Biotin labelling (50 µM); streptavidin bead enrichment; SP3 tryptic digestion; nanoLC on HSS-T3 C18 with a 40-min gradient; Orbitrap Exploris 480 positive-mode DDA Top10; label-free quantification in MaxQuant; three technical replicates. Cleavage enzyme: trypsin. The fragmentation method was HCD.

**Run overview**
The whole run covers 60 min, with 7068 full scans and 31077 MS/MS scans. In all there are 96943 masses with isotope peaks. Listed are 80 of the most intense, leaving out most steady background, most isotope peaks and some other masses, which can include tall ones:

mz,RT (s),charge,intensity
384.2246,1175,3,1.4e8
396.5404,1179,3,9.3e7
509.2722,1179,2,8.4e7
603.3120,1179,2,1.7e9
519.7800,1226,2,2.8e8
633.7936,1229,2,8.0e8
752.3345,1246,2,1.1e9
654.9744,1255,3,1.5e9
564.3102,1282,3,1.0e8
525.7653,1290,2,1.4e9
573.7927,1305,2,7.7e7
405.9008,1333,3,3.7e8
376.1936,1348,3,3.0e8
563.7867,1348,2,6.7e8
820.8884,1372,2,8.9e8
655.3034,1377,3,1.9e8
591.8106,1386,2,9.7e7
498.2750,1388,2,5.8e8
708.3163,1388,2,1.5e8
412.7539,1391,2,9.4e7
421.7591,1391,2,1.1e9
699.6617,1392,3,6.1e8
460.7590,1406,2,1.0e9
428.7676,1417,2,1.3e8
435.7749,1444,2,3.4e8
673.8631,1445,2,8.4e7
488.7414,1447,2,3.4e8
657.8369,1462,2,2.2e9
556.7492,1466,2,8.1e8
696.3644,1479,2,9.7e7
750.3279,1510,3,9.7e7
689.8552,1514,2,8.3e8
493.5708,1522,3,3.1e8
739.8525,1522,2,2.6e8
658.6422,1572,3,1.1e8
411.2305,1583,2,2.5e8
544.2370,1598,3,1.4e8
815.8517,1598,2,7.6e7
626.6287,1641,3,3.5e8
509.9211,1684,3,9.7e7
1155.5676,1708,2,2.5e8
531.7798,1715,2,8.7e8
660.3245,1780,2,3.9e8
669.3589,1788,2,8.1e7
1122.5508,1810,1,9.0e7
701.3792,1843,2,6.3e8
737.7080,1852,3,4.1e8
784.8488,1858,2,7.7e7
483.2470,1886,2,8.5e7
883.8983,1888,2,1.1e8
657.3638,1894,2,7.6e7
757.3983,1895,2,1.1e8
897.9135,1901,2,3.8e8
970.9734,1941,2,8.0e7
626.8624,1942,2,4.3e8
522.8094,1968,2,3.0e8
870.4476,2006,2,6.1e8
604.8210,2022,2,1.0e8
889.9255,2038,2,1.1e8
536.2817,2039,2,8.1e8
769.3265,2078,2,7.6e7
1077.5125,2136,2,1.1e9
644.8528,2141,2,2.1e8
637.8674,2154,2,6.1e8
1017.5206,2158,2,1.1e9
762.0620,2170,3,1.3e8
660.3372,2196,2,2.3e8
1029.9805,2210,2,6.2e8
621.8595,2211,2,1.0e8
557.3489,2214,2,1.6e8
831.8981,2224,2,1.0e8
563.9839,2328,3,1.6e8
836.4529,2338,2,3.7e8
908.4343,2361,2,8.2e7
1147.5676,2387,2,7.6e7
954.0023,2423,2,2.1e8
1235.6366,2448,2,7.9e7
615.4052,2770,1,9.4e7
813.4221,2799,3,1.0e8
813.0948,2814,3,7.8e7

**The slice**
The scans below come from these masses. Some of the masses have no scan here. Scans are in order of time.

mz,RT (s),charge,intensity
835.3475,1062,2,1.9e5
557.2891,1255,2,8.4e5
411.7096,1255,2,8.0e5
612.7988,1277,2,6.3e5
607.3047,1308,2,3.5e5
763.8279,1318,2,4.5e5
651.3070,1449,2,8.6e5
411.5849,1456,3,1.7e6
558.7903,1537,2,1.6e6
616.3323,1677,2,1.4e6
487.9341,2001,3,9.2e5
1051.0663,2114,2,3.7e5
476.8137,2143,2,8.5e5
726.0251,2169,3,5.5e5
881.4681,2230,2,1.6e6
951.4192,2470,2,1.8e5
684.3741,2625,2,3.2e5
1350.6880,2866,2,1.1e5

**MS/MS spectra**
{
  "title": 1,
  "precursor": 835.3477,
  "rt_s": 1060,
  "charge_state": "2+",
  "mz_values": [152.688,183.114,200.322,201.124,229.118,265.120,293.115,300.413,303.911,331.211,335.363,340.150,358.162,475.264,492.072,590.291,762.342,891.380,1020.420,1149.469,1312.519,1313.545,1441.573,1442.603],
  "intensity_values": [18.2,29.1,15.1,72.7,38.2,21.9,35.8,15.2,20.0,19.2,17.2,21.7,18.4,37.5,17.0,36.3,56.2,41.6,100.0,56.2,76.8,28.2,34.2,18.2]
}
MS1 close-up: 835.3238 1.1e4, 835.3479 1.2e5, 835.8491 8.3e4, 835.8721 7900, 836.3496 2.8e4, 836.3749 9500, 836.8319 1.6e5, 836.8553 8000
Peaks accounted for:
y3 331.211
y5 475.264
y6 590.291
y8 762.342
y9 891.380
y10 1020.420
y11 1149.469
y12 1312.519
y13 1441.573
b2 229.118
b3 358.162
b3-H2O 340.150
a2 201.124
EY-CO internal 265.120
EY internal 293.115
Likeliest peptide: EVEYEEEGDDGSGVR [confident, 99%]

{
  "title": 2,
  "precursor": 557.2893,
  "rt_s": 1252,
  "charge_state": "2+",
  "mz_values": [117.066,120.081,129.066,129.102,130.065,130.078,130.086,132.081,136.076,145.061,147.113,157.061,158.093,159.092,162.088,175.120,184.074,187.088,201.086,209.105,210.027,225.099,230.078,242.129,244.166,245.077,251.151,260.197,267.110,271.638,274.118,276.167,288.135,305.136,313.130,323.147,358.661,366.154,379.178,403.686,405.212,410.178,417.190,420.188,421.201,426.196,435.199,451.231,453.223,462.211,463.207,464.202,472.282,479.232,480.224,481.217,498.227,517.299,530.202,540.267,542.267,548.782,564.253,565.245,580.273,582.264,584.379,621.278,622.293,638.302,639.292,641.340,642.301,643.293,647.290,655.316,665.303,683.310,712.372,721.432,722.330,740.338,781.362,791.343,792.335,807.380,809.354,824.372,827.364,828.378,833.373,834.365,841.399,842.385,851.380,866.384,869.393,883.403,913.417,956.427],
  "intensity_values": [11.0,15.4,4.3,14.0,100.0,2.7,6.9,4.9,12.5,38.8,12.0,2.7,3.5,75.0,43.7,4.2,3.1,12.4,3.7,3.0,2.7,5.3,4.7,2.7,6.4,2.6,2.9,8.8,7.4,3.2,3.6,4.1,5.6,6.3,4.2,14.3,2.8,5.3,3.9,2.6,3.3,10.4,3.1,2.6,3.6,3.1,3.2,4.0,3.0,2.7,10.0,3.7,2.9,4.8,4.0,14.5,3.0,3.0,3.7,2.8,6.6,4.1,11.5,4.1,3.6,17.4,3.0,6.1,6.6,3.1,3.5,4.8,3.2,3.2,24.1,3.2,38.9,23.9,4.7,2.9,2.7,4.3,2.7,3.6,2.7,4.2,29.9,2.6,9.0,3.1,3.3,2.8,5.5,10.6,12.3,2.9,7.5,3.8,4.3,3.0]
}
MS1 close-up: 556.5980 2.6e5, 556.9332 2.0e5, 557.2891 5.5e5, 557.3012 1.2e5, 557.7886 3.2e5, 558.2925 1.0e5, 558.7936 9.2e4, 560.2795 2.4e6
Peaks accounted for:
y1 147.113
y2 260.197
y4 472.282
b3 366.154
b4 479.232
b5 642.301
y1-H2O 129.102
y1-NH3 130.086
b4-NH3 462.211
b6-NH3 722.330
precursor-NH3 2+ 548.782
Imm-Y 136.076
Likeliest peptide: NNHLYPDIK [likely, 65%] or another sequence or form [unlikely, 35%]
Likely interfering peptide: HEALENDFAVHETR [z=3] - y1 175.120, b2 267.110, y2 276.167, y3 405.212, b4 451.231, y4 542.267, b5 580.273, y5 641.340, y6 712.372

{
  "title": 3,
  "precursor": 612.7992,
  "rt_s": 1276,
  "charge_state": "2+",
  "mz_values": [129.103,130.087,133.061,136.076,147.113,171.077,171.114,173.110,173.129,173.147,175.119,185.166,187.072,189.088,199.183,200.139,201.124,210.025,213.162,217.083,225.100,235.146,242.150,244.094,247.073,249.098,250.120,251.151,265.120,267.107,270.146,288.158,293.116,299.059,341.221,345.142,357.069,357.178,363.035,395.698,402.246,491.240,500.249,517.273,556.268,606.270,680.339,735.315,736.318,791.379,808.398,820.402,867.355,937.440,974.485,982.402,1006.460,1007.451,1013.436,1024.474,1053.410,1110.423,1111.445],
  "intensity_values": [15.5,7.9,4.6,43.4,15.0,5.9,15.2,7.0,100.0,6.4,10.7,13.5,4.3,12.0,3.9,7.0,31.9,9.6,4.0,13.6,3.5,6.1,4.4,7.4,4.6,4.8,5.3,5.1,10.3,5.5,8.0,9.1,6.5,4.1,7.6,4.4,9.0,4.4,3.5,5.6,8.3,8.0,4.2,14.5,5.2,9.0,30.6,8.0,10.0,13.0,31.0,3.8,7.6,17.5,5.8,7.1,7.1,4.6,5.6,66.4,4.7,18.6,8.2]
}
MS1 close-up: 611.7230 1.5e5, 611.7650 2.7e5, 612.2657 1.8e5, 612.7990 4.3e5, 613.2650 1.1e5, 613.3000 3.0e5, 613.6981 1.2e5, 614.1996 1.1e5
Peaks accounted for:
y1 175.119
y3 402.246
y4 517.273
y5 680.339
y6 808.398
y7 937.440
y8 1024.474
b2 201.124
b3 288.158
y4-NH3 500.249
y6-H2O 2+ 395.698
y8-H2O 1006.460
y8-NH3 1007.451
b3-H2O 270.146
a2 173.129
SE-CO internal 189.088
SE internal 217.083
SEQ internal 345.142
Imm-Y 136.076
Likeliest peptide: SLSEQYDNLR [confident, 99%]

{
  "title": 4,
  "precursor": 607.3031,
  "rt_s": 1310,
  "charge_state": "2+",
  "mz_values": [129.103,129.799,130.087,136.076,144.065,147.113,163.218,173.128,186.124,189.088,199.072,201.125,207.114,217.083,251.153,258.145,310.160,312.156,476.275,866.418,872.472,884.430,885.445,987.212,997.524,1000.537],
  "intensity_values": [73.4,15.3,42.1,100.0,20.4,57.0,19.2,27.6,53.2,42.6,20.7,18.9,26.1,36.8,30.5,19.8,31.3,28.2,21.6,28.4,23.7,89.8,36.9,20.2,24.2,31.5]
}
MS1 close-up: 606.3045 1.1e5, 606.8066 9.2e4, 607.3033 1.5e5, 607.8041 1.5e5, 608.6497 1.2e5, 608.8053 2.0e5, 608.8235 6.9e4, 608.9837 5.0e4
Peaks accounted for:
y1 147.113
y4 476.275
y8 884.430
y9 997.524
b2 217.083
y1-H2O 129.103
y1-NH3 130.087
y2-H2O 258.145
y8-H2O 866.418
b2-H2O 199.072
b3-H2O 312.156
a2 189.088
VT-CO internal 173.128
VT internal 201.125
Imm-Y 136.076
Likeliest peptide: DTLGTYSVTEK [probable, 90%]

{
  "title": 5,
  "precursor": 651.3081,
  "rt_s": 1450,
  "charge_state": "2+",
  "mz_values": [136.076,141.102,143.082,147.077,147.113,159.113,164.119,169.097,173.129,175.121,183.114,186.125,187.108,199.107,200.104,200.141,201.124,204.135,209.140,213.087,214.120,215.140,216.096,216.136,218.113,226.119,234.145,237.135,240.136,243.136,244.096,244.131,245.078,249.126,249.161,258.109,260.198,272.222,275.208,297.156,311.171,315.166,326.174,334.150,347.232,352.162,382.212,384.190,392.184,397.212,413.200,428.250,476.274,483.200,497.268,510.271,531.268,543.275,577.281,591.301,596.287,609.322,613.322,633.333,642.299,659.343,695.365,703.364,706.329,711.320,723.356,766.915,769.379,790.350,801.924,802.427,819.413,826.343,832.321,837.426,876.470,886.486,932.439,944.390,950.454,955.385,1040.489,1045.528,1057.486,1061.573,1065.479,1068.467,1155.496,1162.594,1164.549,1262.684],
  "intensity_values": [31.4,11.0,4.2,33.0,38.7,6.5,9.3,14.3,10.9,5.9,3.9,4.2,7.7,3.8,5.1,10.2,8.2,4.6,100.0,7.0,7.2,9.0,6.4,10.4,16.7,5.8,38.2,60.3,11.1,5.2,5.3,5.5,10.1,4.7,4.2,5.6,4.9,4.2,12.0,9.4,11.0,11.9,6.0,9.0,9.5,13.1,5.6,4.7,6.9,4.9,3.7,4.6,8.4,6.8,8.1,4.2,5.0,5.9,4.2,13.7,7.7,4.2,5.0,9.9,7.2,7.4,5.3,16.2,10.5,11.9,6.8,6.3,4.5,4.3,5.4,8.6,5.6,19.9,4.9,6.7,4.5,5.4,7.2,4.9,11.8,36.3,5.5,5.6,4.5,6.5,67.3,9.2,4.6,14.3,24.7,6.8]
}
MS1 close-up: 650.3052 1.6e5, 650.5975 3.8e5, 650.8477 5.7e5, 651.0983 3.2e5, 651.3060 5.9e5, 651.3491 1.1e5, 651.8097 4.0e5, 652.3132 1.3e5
Peaks accounted for:
y1 147.113
y2 234.145
y3 347.232
y4 476.274
y5 591.301
y6 706.329
y7 819.413
y8 950.454
y9 1065.479
y10 1164.549
b2 237.135
b3 352.162
b4 483.200
b5 596.287
b6 711.320
b7 826.343
b8 955.385
b9 1068.467
b10 1155.496
y2-H2O 216.136
y8-H2O 932.439
b3-H2O 334.150
a2 209.140
precursor-H2O 2+ 642.299
LS-CO internal 173.129
LS-H2O internal 183.114
LS internal 201.124
EL-CO internal 215.140
EL internal 243.136
DE internal 245.078
Likeliest peptide: HVDMLDDELSK [confident, 99%]

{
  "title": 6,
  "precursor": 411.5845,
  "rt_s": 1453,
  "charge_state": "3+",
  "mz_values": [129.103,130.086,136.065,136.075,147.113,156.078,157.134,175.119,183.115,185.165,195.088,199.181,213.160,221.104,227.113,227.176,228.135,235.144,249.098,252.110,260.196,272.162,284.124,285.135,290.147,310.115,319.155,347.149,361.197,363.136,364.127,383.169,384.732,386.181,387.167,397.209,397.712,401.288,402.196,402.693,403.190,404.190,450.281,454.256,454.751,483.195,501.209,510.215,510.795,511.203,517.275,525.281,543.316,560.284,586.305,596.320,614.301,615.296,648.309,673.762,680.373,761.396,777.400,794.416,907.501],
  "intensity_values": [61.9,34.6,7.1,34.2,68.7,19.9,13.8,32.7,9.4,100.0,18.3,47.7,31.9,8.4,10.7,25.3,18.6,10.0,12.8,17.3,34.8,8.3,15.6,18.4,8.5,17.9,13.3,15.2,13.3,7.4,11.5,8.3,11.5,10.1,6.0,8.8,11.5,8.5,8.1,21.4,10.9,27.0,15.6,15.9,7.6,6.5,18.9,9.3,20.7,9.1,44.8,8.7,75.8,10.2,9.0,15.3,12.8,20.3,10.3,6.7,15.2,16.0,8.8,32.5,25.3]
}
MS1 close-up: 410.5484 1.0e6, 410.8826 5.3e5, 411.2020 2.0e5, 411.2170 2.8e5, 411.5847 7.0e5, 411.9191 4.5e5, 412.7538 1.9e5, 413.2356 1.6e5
Peaks accounted for:
y1 147.113
y2 260.196
y5 543.316
y5 2+ 272.162
y6 680.373
y7 794.416
y7 2+ 397.712
y8 907.501
y8 2+ 454.256
y9 2+ 510.795
b2 213.160
y1-H2O 129.103
y1-NH3 130.086
a2 185.165
PGE internal 284.124
PGEI internal 397.209
Likeliest peptide: VIILNHPGEIK [confident, 99%]

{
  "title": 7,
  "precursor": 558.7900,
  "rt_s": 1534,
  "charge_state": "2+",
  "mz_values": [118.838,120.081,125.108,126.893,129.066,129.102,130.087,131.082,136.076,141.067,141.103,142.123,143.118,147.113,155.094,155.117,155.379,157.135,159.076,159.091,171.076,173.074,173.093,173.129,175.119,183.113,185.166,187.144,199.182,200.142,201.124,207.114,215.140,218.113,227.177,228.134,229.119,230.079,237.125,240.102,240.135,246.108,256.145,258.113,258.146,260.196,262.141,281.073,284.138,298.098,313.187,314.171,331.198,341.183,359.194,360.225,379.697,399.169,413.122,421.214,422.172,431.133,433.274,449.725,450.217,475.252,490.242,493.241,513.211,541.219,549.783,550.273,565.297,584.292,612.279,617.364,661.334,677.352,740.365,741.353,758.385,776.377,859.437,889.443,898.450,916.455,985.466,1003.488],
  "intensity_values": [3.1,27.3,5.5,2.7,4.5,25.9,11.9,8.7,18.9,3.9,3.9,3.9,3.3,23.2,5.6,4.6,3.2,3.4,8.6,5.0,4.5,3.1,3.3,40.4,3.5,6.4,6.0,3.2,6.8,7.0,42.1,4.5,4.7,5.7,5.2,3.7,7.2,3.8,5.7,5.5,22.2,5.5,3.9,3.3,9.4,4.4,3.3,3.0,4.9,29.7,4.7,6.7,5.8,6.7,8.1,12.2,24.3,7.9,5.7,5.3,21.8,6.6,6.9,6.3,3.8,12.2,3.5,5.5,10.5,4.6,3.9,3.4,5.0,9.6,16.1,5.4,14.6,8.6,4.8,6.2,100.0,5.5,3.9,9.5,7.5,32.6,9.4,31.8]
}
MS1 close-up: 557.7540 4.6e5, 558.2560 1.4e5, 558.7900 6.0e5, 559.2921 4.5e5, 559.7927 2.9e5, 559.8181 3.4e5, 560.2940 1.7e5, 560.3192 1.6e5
Peaks accounted for:
y1 147.113
y3 360.225
y4 475.252
y5 661.334
y6 758.385
y6 2+ 379.697
y7 859.437
y8 916.455
y9 1003.488
b2 201.124
b3 258.146
b4 359.194
y1-H2O 129.102
y1-NH3 130.087
y6-NH3 741.353
y7-H2O 2+ 421.214
y8-H2O 898.450
y8-H2O 2+ 449.725
y8-NH3 2+ 450.217
y9-H2O 2+ 493.241
b2-H2O 183.113
b3-H2O 240.135
b4-H2O 341.183
a2 173.129
a4 331.198
precursor-H2O 2+ 549.783
precursor-NH3 2+ 550.273
GT-CO internal 131.082
GT-H2O internal 141.067
GT internal 159.076
DN internal 230.079
SGT internal 246.108
PW-CO internal 256.145
PW internal 284.138
PWD internal 399.169
PWDN internal 513.211
PWDNV internal 612.279
Imm-W 159.091
Likeliest peptide: LSGTPWDNVK [confident, 99%]

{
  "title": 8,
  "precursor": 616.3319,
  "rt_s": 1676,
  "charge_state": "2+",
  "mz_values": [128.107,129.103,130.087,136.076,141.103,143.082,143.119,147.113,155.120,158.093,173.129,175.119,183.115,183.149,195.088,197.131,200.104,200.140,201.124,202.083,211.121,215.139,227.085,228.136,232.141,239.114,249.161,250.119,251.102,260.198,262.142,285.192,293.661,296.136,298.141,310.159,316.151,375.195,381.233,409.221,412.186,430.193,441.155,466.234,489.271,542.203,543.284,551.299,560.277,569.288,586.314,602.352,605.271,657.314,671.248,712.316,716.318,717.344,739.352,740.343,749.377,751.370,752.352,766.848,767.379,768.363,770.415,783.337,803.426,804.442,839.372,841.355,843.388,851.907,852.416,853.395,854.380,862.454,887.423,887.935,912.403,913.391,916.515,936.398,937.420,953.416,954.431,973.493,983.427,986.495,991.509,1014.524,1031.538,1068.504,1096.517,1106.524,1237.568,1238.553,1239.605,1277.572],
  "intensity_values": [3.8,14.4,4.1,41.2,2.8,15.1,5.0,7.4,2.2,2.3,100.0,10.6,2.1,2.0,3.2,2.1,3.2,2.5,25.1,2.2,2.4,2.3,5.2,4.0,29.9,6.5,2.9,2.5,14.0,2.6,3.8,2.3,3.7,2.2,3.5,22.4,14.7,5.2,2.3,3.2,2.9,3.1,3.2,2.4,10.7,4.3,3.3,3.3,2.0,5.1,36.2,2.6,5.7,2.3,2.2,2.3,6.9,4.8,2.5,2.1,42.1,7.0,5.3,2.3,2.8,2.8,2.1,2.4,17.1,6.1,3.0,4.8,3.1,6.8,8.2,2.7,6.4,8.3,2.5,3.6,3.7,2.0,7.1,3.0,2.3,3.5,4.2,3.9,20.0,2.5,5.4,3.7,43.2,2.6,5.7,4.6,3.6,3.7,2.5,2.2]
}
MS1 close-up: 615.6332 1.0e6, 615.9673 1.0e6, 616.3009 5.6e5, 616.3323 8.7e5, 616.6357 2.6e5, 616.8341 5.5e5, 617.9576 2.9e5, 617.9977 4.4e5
Peaks accounted for:
y1 147.113
y2 262.142
y4 489.271
y5 602.352
y7 803.426
y8 916.515
y9 1031.538
b2 201.124
b3 316.151
y1-H2O 129.103
y1-NH3 130.087
y9-NH3 1014.524
b2-H2O 183.115
b3-H2O 298.141
a2 173.129
DLSN internal 430.193
Likeliest peptide: TVDLSNINLDK [confident, 99%]

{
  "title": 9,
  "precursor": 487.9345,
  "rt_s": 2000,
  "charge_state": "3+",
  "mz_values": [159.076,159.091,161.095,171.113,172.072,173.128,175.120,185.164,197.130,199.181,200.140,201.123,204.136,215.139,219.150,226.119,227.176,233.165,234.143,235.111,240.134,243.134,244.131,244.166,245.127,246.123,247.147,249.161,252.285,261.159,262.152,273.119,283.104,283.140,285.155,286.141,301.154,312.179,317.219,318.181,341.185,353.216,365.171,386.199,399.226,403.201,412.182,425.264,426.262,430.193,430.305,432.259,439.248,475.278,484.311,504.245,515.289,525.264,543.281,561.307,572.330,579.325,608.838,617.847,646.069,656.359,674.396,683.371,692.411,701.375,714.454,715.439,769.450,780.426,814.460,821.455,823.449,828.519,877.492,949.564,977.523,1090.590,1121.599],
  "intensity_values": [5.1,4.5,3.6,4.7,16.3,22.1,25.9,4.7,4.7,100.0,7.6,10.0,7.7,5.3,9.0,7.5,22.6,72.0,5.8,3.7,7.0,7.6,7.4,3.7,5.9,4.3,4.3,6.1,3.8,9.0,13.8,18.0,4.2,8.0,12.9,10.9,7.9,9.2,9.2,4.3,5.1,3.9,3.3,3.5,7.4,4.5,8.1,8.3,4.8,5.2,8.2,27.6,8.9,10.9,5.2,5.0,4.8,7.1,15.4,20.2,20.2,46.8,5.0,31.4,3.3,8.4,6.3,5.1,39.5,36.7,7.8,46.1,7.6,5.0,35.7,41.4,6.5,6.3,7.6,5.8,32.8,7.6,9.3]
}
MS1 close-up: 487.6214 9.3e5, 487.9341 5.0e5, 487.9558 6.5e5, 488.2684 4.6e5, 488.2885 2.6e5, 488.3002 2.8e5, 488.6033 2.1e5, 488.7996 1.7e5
Peaks accounted for:
y1 175.120
y2 312.179
y3 425.264
y4 572.330
y5 701.375
y6 814.460
y7 977.523
b2 201.123
y5-H2O 683.371
b3-H2O 240.134
a2 173.128
TGN internal 273.119
GNL internal 285.155
Likeliest peptide: VTGNLYIEFLHR [confident, 99%]
Likely interfering peptide: LIIGDKEIFGISR [z=3] - b2 227.176, y2 262.152, y4 432.259, y5 579.325, y6 692.411, b7 769.450, y7 821.455, y10 1121.599

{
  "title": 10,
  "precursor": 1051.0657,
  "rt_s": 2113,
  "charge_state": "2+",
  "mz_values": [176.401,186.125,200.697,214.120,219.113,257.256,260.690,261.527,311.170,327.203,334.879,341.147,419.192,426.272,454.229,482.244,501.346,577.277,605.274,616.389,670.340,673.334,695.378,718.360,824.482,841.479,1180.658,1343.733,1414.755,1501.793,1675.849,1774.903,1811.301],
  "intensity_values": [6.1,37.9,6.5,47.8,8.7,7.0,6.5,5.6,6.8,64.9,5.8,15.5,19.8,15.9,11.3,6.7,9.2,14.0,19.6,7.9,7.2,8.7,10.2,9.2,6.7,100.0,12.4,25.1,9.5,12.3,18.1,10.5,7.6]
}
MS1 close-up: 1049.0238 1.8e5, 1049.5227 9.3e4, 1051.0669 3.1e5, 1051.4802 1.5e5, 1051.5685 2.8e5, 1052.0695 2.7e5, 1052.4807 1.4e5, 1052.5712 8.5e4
Peaks accounted for:
y4 501.346
y7 841.479
y10 1180.658
y11 1343.733
y12 1414.755
y13 1501.793
y15 1675.849
y16 1774.903
b2 214.120
b3 327.203
b4 426.272
b7-NH3 670.340
a2 186.125
PQD internal 341.147
IPQD internal 454.229
PQDLLQ internal 695.378
Likeliest peptide: NVIVSSSAYEPIPQDLLQK [confident, 99%]

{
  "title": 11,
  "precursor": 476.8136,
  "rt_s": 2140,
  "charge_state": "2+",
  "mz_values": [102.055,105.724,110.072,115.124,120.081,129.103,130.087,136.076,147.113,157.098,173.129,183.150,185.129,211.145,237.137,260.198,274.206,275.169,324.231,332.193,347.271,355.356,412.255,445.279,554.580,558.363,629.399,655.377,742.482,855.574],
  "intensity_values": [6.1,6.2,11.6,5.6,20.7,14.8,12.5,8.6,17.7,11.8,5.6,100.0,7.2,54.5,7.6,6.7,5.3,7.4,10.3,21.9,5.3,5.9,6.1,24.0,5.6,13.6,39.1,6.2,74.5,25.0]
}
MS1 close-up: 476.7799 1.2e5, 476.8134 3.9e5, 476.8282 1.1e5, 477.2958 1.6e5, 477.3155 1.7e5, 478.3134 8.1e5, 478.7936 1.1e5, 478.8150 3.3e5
Peaks accounted for:
y1 147.113
y3 275.169
y4 332.193
y5 445.279
y6 558.363
y7 629.399
y8 742.482
y9 855.574
b2 211.145
b3 324.231
y1-H2O 129.103
y1-NH3 130.087
a2 183.150
LA internal 185.129
Likeliest peptide: PLLAILGGAK [confident, 99%]

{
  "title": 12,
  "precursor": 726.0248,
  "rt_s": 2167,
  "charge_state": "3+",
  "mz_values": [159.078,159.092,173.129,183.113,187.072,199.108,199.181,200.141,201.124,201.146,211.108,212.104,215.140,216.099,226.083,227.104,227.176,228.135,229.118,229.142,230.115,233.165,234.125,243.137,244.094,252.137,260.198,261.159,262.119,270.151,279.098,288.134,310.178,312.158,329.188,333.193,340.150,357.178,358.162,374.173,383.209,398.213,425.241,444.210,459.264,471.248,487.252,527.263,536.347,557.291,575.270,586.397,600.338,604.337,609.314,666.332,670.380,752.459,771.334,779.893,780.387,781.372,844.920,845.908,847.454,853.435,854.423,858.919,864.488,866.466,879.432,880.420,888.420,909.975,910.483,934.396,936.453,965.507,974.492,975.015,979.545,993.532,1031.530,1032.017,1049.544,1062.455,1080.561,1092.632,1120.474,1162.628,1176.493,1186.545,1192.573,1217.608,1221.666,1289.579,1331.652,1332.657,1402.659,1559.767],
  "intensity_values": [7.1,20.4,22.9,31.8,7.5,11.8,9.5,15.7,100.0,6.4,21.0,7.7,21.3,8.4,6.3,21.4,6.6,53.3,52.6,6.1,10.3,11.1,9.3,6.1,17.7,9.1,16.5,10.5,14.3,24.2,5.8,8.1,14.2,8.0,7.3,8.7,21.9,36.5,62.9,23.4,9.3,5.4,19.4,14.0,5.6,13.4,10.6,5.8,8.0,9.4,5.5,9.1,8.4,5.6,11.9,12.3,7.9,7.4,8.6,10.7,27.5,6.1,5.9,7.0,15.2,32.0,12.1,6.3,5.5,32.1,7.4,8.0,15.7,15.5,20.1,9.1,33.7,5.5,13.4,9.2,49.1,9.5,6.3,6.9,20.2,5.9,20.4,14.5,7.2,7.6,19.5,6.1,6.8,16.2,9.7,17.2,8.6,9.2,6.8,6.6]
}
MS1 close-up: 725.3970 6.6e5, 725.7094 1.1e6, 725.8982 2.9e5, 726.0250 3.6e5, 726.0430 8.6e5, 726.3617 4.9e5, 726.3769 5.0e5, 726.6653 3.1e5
Peaks accounted for:
y2 261.159
y3 398.213
y4 527.263
y6 771.334
y7 934.396
y8 1062.455
y9 1176.493
y10 1289.579
y11 1402.659
y14 2+ 888.420
b2 201.124
y14-H2O 2+ 879.432
y15-NH3 2+ 936.453
b2-H2O 183.113
b3-H2O 270.151
b6-H2O 609.314
a2 173.129
PEF internal 374.173
Likeliest peptide: ISSLPEFILNQYDEEHNK [confident, 99%]

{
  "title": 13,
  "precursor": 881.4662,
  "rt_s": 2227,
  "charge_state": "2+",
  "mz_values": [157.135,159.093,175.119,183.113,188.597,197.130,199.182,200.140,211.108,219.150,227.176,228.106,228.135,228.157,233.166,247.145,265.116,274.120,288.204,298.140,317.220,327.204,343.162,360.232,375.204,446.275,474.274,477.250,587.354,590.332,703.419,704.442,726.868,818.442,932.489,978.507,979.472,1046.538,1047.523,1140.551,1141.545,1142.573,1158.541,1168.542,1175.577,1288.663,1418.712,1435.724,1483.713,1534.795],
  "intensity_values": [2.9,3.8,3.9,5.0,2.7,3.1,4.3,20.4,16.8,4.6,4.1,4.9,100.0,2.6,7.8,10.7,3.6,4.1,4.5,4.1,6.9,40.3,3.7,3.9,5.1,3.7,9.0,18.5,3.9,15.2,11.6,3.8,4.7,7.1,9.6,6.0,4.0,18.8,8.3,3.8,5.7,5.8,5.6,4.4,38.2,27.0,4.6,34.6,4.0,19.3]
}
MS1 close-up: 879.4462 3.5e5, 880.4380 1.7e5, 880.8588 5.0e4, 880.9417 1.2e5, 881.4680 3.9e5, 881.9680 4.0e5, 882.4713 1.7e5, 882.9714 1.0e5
Peaks accounted for:
y3 317.220
y4 477.250
y5 590.332
y6 703.419
y7 818.442
y8 932.489
y9 1046.538
y10 1175.577
y11 1288.663
y12 1435.724
y13 1534.795
b2 228.135
b3 327.204
b4 474.274
b5 587.354
y10-NH3 1158.541
y12-NH3 1418.712
b2-NH3 211.108
a2 200.140
a4 446.275
IL-CO internal 199.182
VF-CO internal 219.150
IL internal 227.176
VF internal 247.145
NDI internal 343.162
VFI internal 360.232
QVF internal 375.204
Likeliest peptide: VQVFIENNDILC[Carbamidomethyl]GLK [confident, 99%]

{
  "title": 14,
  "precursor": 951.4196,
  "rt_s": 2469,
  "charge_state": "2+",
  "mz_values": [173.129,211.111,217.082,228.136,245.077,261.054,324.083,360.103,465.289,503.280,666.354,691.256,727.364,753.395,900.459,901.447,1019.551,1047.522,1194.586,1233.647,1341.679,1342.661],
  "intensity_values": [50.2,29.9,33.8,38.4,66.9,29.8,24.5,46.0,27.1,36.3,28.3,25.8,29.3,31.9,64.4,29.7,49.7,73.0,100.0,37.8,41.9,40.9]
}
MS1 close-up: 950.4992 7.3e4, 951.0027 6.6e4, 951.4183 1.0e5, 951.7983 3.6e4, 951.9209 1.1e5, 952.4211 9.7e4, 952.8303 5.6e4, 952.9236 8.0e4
Peaks accounted for:
y4 503.280
y5 666.354
y7 900.459
y8 1047.522
y9 1194.586
b2 245.077
b3 360.103
a2 217.082
NI internal 228.136
Likeliest peptide: DEDSNFFFFSYNIEK [confident, 99%]

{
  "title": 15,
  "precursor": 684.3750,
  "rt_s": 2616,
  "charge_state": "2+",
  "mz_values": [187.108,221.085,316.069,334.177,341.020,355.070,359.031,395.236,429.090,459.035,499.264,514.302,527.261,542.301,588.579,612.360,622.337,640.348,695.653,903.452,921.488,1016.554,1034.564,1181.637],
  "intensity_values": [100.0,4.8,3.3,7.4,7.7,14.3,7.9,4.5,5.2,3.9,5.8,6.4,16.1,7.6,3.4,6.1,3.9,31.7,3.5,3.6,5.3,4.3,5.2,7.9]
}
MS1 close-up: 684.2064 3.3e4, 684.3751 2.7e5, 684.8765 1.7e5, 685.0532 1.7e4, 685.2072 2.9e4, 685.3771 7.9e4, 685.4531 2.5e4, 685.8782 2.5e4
Peaks accounted for:
y2 187.108
y3 334.177
b4 527.261
b5 640.348
b8 921.488
b9 1034.564
b10 1181.637
b5-H2O 622.337
b9-H2O 1016.554
a4 499.264
PPSIF internal 542.301
Likeliest peptide: EFLHLPPSIFPA [probable, 90%]

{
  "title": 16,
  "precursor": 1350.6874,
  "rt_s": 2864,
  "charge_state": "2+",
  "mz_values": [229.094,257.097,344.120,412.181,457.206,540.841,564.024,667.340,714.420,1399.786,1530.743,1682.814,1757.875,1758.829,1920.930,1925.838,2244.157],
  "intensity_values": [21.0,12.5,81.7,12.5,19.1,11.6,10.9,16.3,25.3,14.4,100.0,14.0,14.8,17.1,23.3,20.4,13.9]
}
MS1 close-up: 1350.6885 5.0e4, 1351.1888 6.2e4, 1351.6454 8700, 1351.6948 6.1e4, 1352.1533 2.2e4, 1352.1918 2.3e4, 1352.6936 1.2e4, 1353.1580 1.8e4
Peaks accounted for:
y12 1530.743
y14 1757.875
y15 1920.930
y18 2244.157
b2 229.094
b3 344.120
b4 457.206
b6 667.340
PLLYNI internal 714.420
Likeliest peptide: NNDLPLLYNIPFNYTLEELYNK [probable, 90%]

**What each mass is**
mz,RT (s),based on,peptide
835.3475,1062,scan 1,EVEYEEEGDDGSGVR
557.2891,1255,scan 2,NNHLYPDIK (uncertain)
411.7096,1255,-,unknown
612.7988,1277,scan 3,SLSEQYDNLR
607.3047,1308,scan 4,DTLGTYSVTEK
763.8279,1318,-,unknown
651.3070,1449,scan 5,HVDMLDDELSK
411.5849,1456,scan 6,VIILNHPGEIK
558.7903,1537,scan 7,LSGTPWDNVK
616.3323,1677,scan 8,TVDLSNINLDK
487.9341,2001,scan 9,VTGNLYIEFLHR
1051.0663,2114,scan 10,NVIVSSSAYEPIPQDLLQK
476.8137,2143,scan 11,PLLAILGGAK
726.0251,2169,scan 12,ISSLPEFILNQYDEEHNK
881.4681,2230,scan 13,VQVFIENNDILC[Carbamidomethyl]GLK
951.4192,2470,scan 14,DEDSNFFFFSYNIEK
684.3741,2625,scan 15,EFLHLPPSIFPA
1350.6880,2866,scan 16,NNDLPLLYNIPFNYTLEELYNK